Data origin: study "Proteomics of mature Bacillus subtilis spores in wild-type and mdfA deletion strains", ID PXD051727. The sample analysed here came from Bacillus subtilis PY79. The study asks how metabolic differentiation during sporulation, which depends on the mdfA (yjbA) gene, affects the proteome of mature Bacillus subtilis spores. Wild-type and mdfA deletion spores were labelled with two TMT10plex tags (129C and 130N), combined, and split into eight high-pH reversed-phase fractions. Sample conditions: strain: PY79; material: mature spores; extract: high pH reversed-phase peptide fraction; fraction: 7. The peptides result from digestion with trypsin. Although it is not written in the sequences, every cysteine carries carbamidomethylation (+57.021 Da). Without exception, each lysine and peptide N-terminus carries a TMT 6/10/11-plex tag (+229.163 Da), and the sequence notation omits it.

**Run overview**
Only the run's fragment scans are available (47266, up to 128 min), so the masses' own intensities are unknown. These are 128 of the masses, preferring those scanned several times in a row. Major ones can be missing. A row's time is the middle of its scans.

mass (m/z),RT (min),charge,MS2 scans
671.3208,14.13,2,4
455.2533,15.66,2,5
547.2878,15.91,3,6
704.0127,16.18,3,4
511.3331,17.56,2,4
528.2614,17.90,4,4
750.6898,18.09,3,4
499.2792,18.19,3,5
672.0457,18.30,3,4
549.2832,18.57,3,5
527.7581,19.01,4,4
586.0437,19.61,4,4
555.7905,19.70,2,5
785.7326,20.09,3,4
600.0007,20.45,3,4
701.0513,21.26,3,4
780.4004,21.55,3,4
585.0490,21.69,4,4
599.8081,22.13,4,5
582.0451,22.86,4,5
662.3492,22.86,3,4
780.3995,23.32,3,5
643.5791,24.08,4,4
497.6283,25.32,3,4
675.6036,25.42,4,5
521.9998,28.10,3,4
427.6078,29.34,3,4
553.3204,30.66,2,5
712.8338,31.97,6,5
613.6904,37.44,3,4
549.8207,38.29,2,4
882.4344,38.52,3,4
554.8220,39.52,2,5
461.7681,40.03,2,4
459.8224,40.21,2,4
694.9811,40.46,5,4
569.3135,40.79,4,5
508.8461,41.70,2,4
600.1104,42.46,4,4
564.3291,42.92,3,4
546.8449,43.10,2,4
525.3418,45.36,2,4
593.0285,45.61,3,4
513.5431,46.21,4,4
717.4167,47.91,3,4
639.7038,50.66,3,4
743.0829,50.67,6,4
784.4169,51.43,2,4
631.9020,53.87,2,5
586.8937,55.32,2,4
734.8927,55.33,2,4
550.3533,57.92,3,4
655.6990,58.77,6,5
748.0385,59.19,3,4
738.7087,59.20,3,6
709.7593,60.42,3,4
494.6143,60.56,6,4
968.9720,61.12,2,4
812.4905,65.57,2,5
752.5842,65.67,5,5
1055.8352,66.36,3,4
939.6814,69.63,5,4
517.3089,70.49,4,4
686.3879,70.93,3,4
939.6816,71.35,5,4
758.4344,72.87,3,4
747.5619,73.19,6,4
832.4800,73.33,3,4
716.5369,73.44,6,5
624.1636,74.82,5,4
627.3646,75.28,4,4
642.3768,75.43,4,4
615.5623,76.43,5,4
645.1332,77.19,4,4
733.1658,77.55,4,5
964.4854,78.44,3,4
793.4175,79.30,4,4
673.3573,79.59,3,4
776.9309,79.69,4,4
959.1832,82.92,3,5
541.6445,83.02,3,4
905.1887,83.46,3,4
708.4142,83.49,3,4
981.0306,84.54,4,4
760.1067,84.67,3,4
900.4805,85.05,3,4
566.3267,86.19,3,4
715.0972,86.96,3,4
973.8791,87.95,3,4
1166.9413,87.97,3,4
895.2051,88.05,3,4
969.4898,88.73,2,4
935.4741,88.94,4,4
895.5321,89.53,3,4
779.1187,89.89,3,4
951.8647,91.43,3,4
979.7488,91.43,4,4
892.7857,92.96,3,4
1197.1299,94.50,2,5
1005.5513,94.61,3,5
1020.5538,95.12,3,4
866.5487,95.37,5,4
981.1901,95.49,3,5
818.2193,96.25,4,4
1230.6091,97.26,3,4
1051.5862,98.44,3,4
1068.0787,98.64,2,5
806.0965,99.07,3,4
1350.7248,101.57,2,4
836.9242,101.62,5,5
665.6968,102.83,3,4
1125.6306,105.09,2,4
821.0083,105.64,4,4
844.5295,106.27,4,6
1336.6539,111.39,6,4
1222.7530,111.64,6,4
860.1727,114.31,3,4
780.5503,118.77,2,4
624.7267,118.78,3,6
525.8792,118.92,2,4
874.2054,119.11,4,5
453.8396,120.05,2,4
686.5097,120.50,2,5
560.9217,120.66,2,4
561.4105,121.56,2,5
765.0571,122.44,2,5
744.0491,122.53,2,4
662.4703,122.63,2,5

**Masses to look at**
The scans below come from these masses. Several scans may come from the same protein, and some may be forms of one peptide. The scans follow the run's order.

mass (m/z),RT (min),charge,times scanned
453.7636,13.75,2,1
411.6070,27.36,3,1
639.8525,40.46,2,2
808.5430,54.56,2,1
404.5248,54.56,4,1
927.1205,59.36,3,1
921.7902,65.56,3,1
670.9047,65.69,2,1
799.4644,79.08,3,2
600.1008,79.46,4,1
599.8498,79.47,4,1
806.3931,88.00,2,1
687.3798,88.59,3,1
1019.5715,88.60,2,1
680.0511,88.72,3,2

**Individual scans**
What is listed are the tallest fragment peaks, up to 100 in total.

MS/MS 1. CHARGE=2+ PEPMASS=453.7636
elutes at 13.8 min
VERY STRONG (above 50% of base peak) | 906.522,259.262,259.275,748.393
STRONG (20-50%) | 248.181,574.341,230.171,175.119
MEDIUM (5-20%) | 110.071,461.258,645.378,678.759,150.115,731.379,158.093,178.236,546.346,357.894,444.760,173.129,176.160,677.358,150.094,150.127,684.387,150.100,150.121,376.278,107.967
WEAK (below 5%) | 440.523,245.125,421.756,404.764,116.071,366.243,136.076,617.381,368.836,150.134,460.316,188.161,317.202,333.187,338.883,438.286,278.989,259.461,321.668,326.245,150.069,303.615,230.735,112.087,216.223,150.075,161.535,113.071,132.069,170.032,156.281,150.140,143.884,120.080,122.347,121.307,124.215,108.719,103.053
Top candidate: unknown

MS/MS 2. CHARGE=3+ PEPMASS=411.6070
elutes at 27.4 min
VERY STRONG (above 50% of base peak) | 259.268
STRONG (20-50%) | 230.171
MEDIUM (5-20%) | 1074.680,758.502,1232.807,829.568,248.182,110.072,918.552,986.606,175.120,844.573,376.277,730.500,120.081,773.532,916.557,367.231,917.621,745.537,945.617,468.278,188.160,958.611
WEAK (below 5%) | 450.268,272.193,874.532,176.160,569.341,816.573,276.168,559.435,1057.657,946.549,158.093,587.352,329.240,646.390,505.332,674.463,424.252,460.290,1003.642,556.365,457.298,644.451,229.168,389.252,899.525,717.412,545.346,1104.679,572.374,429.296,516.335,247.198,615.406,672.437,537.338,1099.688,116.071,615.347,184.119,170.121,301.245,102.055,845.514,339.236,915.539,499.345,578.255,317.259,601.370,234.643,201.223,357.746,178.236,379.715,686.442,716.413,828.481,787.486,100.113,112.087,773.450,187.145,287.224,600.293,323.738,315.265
Top candidate: KSVATIR
Confidence: fairly high
Runners-up: -
Protein: Transketolase (tkt, P45694)
Marked peaks:
  175.120 y1
  389.252 y3
  460.290 y4
  646.390 y6
  674.463 b2
  773.532 b3
  844.573 b4
  945.617 b5
  158.093 y1-NH3
  559.435 a1
  745.537 a3
  816.573 a4
  917.621 a5
  1232.807 prec
  112.087 imm R-NH3
  230.171 tag ion

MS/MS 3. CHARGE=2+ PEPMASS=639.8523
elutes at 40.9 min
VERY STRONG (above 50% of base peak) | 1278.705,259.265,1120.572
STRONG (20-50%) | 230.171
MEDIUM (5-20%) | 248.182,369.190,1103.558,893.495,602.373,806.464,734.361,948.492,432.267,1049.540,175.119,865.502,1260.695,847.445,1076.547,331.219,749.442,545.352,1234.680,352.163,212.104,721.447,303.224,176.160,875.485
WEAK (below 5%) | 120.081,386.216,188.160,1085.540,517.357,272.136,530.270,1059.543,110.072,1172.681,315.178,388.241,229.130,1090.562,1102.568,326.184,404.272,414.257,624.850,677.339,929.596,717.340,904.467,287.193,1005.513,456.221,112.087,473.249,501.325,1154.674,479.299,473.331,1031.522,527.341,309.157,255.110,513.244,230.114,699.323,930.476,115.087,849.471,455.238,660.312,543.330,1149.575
Top candidate: TTIGFGSPNR
Confidence: high
Runners-up: -
Protein: Transketolase (tkt, P45694)
Marked peaks:
  175.119 y1
  386.216 y3
  473.249 y4
  530.270 y5
  677.339 y6
  734.361 y7
  847.445 y8
  948.492 y9
  331.219 b1
  432.267 b2
  545.352 b3
  602.373 b4
  749.442 b5
  806.464 b6
  893.495 b7
  272.136 y2-NH3
  369.190 y3-NH3
  455.238 y4-H2O
  456.221 y4-NH3
  513.244 y5-NH3
  660.312 y6-NH3
  717.340 y7-NH3
  930.476 y9-H2O
  414.257 b2-H2O
  527.341 b3-H2O
  875.485 b7-H2O
  303.224 a1
  404.272 a2
  517.357 a3
  721.447 a5
  865.502 a7
  1278.705 prec
  112.087 imm R-NH3
  120.081 imm F
  230.171 tag ion

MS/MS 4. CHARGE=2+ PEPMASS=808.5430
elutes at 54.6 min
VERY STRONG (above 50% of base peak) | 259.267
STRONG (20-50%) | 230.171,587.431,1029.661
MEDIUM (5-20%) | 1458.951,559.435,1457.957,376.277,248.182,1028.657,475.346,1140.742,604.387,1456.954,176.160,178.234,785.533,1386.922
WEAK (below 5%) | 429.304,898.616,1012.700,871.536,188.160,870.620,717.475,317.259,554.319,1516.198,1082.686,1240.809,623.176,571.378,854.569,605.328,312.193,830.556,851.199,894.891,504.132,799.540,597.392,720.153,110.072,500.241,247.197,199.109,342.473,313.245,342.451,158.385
Top candidate: KPTLIEVK as its M+1 isotope
Confidence: high
Runners-up: -
Protein: Transketolase (tkt, P45694)
Marked peaks:
  376.277 y1
  475.346 y2
  604.387 y3
  717.475 y4
  830.556 y5
  1028.657 y7
  587.431 b1
  785.533 b3
  898.616 b4
  1140.742 b6
  559.435 a1
  870.620 a4
  312.193 int PTL
  554.319 int PTLIE
  230.171 tag ion
  1029.661 y7+i

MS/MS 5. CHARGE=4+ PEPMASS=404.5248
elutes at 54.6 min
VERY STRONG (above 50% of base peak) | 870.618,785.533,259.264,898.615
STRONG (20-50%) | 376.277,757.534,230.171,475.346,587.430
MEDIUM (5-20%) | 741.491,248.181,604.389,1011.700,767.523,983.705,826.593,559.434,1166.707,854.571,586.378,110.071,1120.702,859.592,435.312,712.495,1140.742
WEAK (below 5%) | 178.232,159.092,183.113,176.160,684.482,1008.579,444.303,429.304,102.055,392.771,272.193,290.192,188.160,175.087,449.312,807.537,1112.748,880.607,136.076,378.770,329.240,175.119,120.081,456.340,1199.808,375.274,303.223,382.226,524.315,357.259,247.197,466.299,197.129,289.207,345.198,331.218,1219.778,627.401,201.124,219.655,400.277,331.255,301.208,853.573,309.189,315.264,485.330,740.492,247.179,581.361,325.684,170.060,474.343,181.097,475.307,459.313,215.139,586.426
Top candidate: KPTLIEVK
Confidence: high
Runners-up: -
Protein: Transketolase (tkt, P45694)
Marked peaks:
  376.277 y1
  475.346 y2
  604.389 y3
  587.430 b1
  684.482 b2
  785.533 b3
  898.615 b4
  1011.700 b5
  1140.742 b6
  586.378 y3-H2O
  767.523 b3-H2O
  880.607 b4-H2O
  559.434 a1
  757.534 a3
  870.618 a4
  983.705 a5
  1112.748 a6
  197.129 int TL-H2O
  215.139 int TL
  102.055 imm E
  230.171 tag ion

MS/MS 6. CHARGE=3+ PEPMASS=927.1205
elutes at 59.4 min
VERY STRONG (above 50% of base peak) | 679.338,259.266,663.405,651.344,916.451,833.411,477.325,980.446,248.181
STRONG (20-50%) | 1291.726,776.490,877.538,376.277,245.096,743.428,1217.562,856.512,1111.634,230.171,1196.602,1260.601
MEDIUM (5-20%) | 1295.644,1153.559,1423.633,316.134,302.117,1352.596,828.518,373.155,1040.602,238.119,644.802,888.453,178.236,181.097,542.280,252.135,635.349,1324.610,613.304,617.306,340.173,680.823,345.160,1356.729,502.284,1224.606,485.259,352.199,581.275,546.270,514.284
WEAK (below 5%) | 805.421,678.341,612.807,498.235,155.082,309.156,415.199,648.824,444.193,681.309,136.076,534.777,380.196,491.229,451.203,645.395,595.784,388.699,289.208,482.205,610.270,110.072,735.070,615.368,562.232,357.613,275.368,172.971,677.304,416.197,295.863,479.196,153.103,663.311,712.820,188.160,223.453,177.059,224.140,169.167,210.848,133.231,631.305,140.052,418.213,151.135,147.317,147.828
Top candidate: ANSGHPGM[Oxidation]PM[Oxidation]GAAPMAYTLWTK
Confidence: medium
Runners-up: ANSGHPGM[Oxidation]PMGAAPM[Oxidation]AYTLWTK (very low); ANSGHPGMPM[Oxidation]GAAPM[Oxidation]AYTLWTK (very low)
The site of the modification is ambiguous.
Protein: Transketolase (tkt, P45694)
Marked peaks (best match):
  376.277 y1
  477.325 y2
  663.405 y3
  776.490 y4
  877.538 y5
  1040.602 y6
  1111.634 y7
  502.284 b3
  645.395 y3-H2O
  485.259 b3-NH3
  542.280 b4-NH3
  679.338 b5-NH3
  340.173 b5-NH3²⁺
  388.699 b6-NH3²⁺
  833.411 b7-NH3
  980.446 b8-NH3
  1352.596 b12-NH3
  1423.633 b13-NH3
  155.082 int PG
  245.096 int M[Oxidation]P
  302.117 int PGM[Oxidation]
  373.155 int PM[Oxidation]GA
  444.193 int PM[Oxidation]GAA
  110.072 imm H
  136.076 imm Y
  230.171 tag ion

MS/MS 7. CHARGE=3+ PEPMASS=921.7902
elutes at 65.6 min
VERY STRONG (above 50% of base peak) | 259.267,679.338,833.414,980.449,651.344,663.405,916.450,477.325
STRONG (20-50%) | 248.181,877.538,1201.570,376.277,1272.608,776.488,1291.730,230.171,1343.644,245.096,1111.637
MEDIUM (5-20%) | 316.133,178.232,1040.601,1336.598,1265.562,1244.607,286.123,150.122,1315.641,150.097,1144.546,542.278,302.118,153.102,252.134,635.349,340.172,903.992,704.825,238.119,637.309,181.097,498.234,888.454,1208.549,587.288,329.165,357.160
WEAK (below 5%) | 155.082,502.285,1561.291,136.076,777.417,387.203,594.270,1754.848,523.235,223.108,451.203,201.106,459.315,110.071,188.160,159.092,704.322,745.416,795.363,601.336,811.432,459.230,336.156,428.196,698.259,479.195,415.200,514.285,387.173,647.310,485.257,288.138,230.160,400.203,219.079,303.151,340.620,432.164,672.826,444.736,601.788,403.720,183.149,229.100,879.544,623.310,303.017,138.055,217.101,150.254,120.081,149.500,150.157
Top candidate: ANSGHPGM[Oxidation]PMGAAPMAYTLWTK
Confidence: medium
Runners-up: ANSGHPGMPM[Oxidation]GAAPMAYTLWTK (very low)
The site of the modification is ambiguous.
Protein: Transketolase (tkt, P45694)
Marked peaks (best match):
  376.277 y1
  477.325 y2
  663.405 y3
  776.488 y4
  877.538 y5
  1040.601 y6
  1111.637 y7
  502.285 b3
  459.315 y2-H2O
  230.160 y2-H2O²⁺
  485.257 b3-NH3
  542.278 b4-NH3
  679.338 b5-NH3
  340.172 b5-NH3²⁺
  833.414 b7-NH3
  980.449 b8-NH3
  1208.549 b10-NH3
  1265.562 b11-NH3
  1336.598 b12-NH3
  704.322 b13-NH3²⁺
  155.082 int PG
  201.106 int PM-CO
  217.101 int M[Oxidation]P-CO
  229.100 int PM
  245.096 int M[Oxidation]P
  286.123 int PMG
  302.118 int PGM[Oxidation]
  336.156 int AYT
  357.160 int PMGA
  428.196 int PMGAA
  110.071 imm H
  136.076 imm Y
  159.092 imm W
  230.171 tag ion

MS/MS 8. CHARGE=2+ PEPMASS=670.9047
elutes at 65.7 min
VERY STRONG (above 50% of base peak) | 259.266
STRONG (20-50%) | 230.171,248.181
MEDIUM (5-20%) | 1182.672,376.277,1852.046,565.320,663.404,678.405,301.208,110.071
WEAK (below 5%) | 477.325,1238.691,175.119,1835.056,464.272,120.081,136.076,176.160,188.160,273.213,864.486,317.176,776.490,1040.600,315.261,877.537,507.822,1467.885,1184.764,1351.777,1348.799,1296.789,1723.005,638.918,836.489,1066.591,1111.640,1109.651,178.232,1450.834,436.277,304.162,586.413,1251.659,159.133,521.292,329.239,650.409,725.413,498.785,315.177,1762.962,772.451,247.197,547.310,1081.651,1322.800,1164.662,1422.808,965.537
Top candidate: AYTLWTK
Confidence: high
Runners-up: -
Protein: Transketolase (tkt, P45694)
Marked peaks:
  376.277 y1
  477.325 y2
  663.404 y3
  776.490 y4
  877.537 y5
  1040.600 y6
  301.208 b1
  464.272 b2
  565.320 b3
  678.405 b4
  864.486 b5
  965.537 b6
  547.310 b3-H2O
  273.213 a1
  436.277 a2
  650.409 a4
  836.489 a5
  136.076 imm Y
  230.171 tag ion

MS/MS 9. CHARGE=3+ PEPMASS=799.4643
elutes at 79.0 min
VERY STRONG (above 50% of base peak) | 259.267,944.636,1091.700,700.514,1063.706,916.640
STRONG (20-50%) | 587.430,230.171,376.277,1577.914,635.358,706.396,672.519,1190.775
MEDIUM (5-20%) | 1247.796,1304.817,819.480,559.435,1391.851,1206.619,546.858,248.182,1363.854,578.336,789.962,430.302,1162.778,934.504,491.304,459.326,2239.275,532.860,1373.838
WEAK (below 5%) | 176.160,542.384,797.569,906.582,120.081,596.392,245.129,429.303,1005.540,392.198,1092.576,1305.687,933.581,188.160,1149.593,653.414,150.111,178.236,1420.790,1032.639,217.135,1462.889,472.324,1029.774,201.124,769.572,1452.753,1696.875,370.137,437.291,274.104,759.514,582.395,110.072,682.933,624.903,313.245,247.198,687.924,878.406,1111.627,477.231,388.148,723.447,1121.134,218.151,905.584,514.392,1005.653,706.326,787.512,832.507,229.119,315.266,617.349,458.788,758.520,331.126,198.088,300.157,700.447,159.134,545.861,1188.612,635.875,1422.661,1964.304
Top candidate: KIPFFVGGSADLAGSN[Deamidated]K
Confidence: high
Runners-up: -
Protein: Transketolase (tkt, P45694)
Marked peaks:
  376.277 y1
  491.304 y2
  578.336 y3
  635.358 y4
  706.396 y5
  819.480 y6
  934.504 y7
  1005.540 y8
  1092.576 y9
  1149.593 y10
  1206.619 y11
  1305.687 y12
  1452.753 y13
  1696.875 y15
  587.430 b1
  700.514 b2
  797.569 b3
  944.636 b4
  1091.700 b5
  1190.775 b6
  1247.796 b7
  1304.817 b8
  1391.851 b9
  1462.889 b10
  1577.914 b11
  617.349 y4-H2O
  1188.612 y11-H2O
  1373.838 b9-H2O
  559.435 a1
  672.519 a2
  769.572 a3
  916.640 a4
  1063.706 a5
  1162.778 a6
  1363.854 a9
  201.124 int DL-CO
  217.135 int PF-CO
  229.119 int DL
  245.129 int PF
  274.104 int SAD
  300.157 int ADL
  331.126 int GSAD
  392.198 int PFF
  120.081 imm F
  230.171 tag ion

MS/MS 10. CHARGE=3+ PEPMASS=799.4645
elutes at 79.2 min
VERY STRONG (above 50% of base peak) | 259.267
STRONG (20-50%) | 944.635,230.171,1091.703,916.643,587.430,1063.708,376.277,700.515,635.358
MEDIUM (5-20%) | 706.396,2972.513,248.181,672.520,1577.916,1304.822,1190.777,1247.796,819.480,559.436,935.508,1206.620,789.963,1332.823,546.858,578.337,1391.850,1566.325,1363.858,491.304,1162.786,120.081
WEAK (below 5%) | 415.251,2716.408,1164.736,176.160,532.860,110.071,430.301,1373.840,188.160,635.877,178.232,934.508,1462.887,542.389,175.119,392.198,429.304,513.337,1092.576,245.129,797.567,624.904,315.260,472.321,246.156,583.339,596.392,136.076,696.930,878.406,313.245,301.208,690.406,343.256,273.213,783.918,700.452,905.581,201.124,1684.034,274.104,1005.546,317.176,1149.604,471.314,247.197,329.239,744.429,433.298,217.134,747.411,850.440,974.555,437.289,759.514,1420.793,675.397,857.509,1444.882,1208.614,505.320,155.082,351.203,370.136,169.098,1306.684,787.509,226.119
The same precursor as scan 9 and at about the same time. Shared peaks include scan 9's y4, y5, y6, y7, y8, y9, y10 and y11.
Top candidate: KIPFFVGGSADLAGSN[Deamidated]K
Confidence: high
Runners-up: -
Protein: Transketolase (tkt, P45694)
Marked peaks:
  376.277 y1
  491.304 y2
  246.156 y2²⁺
  578.337 y3
  635.358 y4
  706.396 y5
  819.480 y6
  934.508 y7
  1005.546 y8
  1092.576 y9
  1149.604 y10
  1206.620 y11
  587.430 b1
  700.515 b2
  797.567 b3
  944.635 b4
  1091.703 b5
  1190.777 b6
  1247.796 b7
  1304.822 b8
  1391.850 b9
  1462.887 b10
  1577.916 b11
  1373.840 b9-H2O
  1444.882 b10-H2O
  559.436 a1
  672.520 a2
  916.643 a4
  1063.708 a5
  1162.786 a6
  1363.858 a9
  217.134 int PF-CO
  245.129 int PF
  274.104 int SAD
  392.198 int PFF
  120.081 imm F
  230.171 tag ion

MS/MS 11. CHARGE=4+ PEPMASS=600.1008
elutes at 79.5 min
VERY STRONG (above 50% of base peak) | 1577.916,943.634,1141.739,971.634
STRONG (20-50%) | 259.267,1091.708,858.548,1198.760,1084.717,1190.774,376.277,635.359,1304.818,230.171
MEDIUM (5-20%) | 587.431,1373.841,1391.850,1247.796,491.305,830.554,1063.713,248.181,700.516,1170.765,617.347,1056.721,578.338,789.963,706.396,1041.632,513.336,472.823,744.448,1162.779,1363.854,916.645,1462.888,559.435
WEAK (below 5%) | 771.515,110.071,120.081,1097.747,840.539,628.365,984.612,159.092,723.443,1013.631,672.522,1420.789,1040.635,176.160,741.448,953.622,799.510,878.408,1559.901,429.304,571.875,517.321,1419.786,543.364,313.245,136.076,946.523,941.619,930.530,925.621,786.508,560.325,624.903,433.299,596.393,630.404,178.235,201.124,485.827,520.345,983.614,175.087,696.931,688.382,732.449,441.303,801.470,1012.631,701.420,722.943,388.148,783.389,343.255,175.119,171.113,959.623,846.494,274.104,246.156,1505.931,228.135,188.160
Top candidate: KIPFFVGGSADLAGSN[Deamidated]K as its M+1 isotope
Confidence: fairly high
Runners-up: -
Protein: Transketolase (tkt, P45694)
Marked peaks:
  376.277 y1
  491.305 y2
  246.156 y2²⁺
  578.338 y3
  635.359 y4
  706.396 y5
  587.431 b1
  700.516 b2
  472.823 b4²⁺
  1091.708 b5
  1190.774 b6
  1247.796 b7
  1304.818 b8
  1391.850 b9
  1462.888 b10
  1577.916 b11
  560.325 y3-H2O
  617.347 y4-H2O
  688.382 y5-H2O
  801.470 y6-H2O
  1373.841 b9-H2O
  722.943 b10-H2O²⁺
  1559.901 b11-H2O
  559.435 a1
  672.522 a2
  1063.713 a5
  1162.779 a6
  1363.854 a9
  274.104 int SAD
  120.081 imm F
  230.171 tag ion
  723.443 b10-H2O²⁺+i

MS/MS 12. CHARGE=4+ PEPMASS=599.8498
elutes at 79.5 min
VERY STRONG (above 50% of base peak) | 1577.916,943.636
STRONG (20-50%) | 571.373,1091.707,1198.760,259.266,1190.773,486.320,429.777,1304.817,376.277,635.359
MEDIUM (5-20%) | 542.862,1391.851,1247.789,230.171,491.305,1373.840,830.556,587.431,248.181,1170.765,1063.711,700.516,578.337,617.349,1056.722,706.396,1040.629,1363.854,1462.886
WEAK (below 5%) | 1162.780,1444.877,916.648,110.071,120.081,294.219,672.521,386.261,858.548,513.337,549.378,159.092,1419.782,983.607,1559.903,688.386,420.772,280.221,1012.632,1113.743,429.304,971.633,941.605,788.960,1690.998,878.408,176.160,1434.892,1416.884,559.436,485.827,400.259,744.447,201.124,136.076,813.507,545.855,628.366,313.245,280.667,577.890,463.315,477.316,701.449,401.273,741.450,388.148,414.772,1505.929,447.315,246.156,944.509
The same neutral mass as scan 9, at another charge and at about the same time. Shared peaks include that scan's b9, b10, b11, y1, y2, y3, y4 and y5.
Top candidate: KIPFFVGGSADLAGSN[Deamidated]K
Confidence: high
Runners-up: -
Protein: Transketolase (tkt, P45694)
Marked peaks:
  376.277 y1
  491.305 y2
  246.156 y2²⁺
  578.337 y3
  635.359 y4
  706.396 y5
  587.431 b1
  294.219 b1²⁺
  700.516 b2
  1091.707 b5
  1190.773 b6
  1247.789 b7
  1304.817 b8
  1391.851 b9
  1462.886 b10
  1577.916 b11
  1690.998 b12
  280.667 y3-H2O²⁺
  617.349 y4-H2O
  688.386 y5-H2O
  1373.840 b9-H2O
  1444.877 b10-H2O
  1559.903 b11-H2O
  559.436 a1
  672.521 a2
  1063.711 a5
  1162.780 a6
  1363.854 a9
  1434.892 a10
  120.081 imm F
  230.171 tag ion

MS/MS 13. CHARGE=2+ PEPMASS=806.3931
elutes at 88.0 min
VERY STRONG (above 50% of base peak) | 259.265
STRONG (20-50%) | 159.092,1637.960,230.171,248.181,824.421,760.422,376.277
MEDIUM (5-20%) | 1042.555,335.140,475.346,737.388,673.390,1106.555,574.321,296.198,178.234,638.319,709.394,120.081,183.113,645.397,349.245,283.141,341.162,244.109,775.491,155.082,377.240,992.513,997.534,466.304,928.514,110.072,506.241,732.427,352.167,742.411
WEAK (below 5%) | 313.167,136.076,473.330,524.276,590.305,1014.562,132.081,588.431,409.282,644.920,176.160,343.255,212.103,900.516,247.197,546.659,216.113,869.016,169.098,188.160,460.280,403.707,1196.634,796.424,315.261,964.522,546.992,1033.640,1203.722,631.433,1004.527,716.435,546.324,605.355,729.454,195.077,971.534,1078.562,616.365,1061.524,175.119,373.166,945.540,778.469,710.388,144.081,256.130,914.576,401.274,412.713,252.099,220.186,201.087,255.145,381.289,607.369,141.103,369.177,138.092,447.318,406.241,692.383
Top candidate: FM[Oxidation]NVSPANPGWF
Confidence: high
Runners-up: -
Protein: Transketolase (tkt, P45694)
Marked peaks:
  352.167 y2
  506.241 y4
  377.240 b1
  524.276 b2
  638.319 b3
  737.388 b4
  824.421 b5
  992.513 b7
  1106.555 b8
  460.280 b2-CH4SO
  574.321 b3-CH4SO
  673.390 b4-CH4SO
  760.422 b5-CH4SO
  928.514 b7-CH4SO
  1042.555 b8-CH4SO
  1196.634 b10-CH4SO
  349.245 a1
  709.394 a4
  796.424 a5
  964.522 a7
  1078.562 a8
  256.130 int SPA
  283.141 int PAN
  341.162 int PGW
  120.081 imm F
  159.092 imm W
  230.171 tag ion

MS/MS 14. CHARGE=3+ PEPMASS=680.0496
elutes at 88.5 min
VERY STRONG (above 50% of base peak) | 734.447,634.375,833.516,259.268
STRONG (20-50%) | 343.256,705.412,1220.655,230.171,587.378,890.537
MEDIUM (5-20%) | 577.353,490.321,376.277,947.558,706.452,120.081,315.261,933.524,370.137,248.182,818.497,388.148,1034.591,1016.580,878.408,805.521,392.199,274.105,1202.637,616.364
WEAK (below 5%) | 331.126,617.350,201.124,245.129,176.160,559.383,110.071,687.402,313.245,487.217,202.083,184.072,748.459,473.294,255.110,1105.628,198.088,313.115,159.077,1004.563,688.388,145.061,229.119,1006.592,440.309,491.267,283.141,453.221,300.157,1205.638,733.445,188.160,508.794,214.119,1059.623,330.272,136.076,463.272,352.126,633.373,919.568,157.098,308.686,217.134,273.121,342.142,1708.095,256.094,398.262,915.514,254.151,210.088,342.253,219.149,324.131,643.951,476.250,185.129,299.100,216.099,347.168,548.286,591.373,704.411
Top candidate: IPFFVGGSADLAGSNK
Confidence: high
Runners-up: -
Protein: Transketolase (tkt, P45694)
Marked peaks:
  376.277 y1
  490.321 y2
  577.353 y3
  634.375 y4
  705.412 y5
  818.497 y6
  933.524 y7
  1004.563 y8
  1205.638 y11
  343.256 b1
  440.309 b2
  587.378 b3
  734.447 b4
  833.516 b5
  890.537 b6
  947.558 b7
  1034.591 b8
  1105.628 b9
  1220.655 b10
  473.294 y2-NH3
  616.364 y4-H2O
  617.350 y4-NH3
  308.686 y4-H2O²⁺
  687.402 y5-H2O
  688.388 y5-NH3
  915.514 y7-H2O
  1016.580 b8-H2O
  1202.637 b10-H2O
  315.261 a1
  559.383 a3
  706.452 a4
  805.521 a5
  919.568 a7
  1006.592 a8
  145.061 int GS
  157.098 int VG
  159.077 int SA
  184.072 int SN-H2O
  185.129 int LA
  198.088 int GSA-H2O
  201.124 int DL-CO
  202.083 int SN
  214.119 int VGG
  216.099 int GSA
  217.134 int PF-CO
  229.119 int DL
  245.129 int PF
  256.094 int SAD-H2O
  273.121 int GGSA
  274.105 int SAD
  300.157 int ADL
  331.126 int GSAD
  392.199 int PFF
  491.267 int PFFV
  548.286 int PFFVG
  120.081 imm F
  230.171 tag ion

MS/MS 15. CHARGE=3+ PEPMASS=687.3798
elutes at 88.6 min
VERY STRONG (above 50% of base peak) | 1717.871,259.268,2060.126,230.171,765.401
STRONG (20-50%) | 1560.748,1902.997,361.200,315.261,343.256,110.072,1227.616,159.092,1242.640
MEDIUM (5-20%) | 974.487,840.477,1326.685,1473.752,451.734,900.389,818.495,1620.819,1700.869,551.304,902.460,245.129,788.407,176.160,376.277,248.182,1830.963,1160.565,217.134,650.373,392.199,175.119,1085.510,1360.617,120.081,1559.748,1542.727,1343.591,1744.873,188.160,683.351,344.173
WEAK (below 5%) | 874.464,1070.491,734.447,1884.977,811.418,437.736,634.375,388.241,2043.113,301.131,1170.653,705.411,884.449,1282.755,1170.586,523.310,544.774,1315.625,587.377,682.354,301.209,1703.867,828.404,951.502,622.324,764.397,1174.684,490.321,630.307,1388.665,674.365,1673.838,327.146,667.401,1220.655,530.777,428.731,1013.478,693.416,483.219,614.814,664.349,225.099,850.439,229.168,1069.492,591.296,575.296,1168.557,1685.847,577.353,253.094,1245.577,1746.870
Relative to scan 14, this peptide measures about 21.99 Da heavier. Shared peaks include that scan's b3, b4, y1, y2, y3, y4, y5 and y6. Shifted by that mass: scan 14's b10 to 1242.640, y11 to 1227.616.
Top candidate: IPFFVGGSADLAGSNK, carrying a sodium ion in place of a proton (+21.982 Da) at an undetermined site
Confidence: fairly high
Runners-up: -
Protein: Transketolase (tkt, P45694)
Marked peaks:
  376.277 y1
  490.321 y2
  577.353 y3
  634.375 y4
  705.411 y5
  818.495 y6
  1170.586 y10
  1227.616 y11
  1326.685 y12
  1473.752 y13
  1620.819 y14
  1717.871 y15
  343.256 b1
  587.377 b3
  734.447 b4
  1242.640 b10
  850.439 y15-H2O²⁺
  315.261 a1
  2060.126 prec
  392.199 int PFF
  120.081 imm F
  230.171 tag ion

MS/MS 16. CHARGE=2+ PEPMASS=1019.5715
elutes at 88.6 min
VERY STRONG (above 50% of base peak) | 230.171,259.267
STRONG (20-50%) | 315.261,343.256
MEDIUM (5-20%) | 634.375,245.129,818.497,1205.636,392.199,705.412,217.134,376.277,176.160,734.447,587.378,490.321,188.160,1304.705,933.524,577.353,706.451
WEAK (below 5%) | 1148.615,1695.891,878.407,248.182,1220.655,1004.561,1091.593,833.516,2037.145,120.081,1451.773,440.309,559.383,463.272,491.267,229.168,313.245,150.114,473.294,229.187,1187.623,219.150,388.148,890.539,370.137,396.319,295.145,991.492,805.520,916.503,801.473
Same neutral mass as scan 14, in a different charge state and at about the same time. Shared peaks include scan 14's y2, y3, y4, y5, y6, y7, y8 and y11.
Top candidate: IPFFVGGSADLAGSNK
Confidence: high
Runners-up: -
Protein: Transketolase (tkt, P45694)
Marked peaks:
  376.277 y1
  490.321 y2
  577.353 y3
  634.375 y4
  705.412 y5
  818.497 y6
  933.524 y7
  1004.561 y8
  1091.593 y9
  1148.615 y10
  1205.636 y11
  1304.705 y12
  1451.773 y13
  1695.891 y15
  343.256 b1
  440.309 b2
  587.378 b3
  734.447 b4
  833.516 b5
  890.539 b6
  1220.655 b10
  473.294 y2-NH3
  801.473 y6-NH3
  916.503 y7-NH3
  1187.623 y11-H2O
  315.261 a1
  559.383 a3
  706.451 a4
  805.520 a5
  217.134 int PF-CO
  245.129 int PF
  295.145 int FF
  392.199 int PFF
  491.267 int PFFV
  120.081 imm F
  230.171 tag ion

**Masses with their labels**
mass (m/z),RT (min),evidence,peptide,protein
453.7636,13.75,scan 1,not assigned,-
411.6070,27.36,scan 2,KSVATIR,tkt
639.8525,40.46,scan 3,TTIGFGSPNR,tkt
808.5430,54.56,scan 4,KPTLIEVK as its M+1 isotope,tkt
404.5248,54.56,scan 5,KPTLIEVK,tkt
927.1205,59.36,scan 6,ANSGHPGM[Oxidation]PM[Oxidation]GAAPMAYTLWTK (site uncertain),tkt
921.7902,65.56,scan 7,ANSGHPGM[Oxidation]PMGAAPMAYTLWTK (site uncertain),tkt
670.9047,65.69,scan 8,AYTLWTK,tkt
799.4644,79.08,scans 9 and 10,KIPFFVGGSADLAGSN[Deamidated]K,tkt
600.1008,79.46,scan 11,KIPFFVGGSADLAGSN[Deamidated]K as its M+1 isotope,tkt
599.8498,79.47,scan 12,KIPFFVGGSADLAGSN[Deamidated]K,tkt
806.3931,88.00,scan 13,FM[Oxidation]NVSPANPGWF,tkt
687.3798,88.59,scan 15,"IPFFVGGSADLAGSNK plus a sodium ion in place of a proton (+21.982 Da), site not determined",tkt
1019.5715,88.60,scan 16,IPFFVGGSADLAGSNK,tkt
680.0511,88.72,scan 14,IPFFVGGSADLAGSNK,tkt

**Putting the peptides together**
- Scans 2, 3, 4, 5, 6, 7, 8, 9, 10, 11, 12, 13, 14, 15 and 16: 8 peptides of Transketolase (tkt, P45694). These scans cover residues 7-13, 23-56, 238-255 and 370-386 of its 667 residues.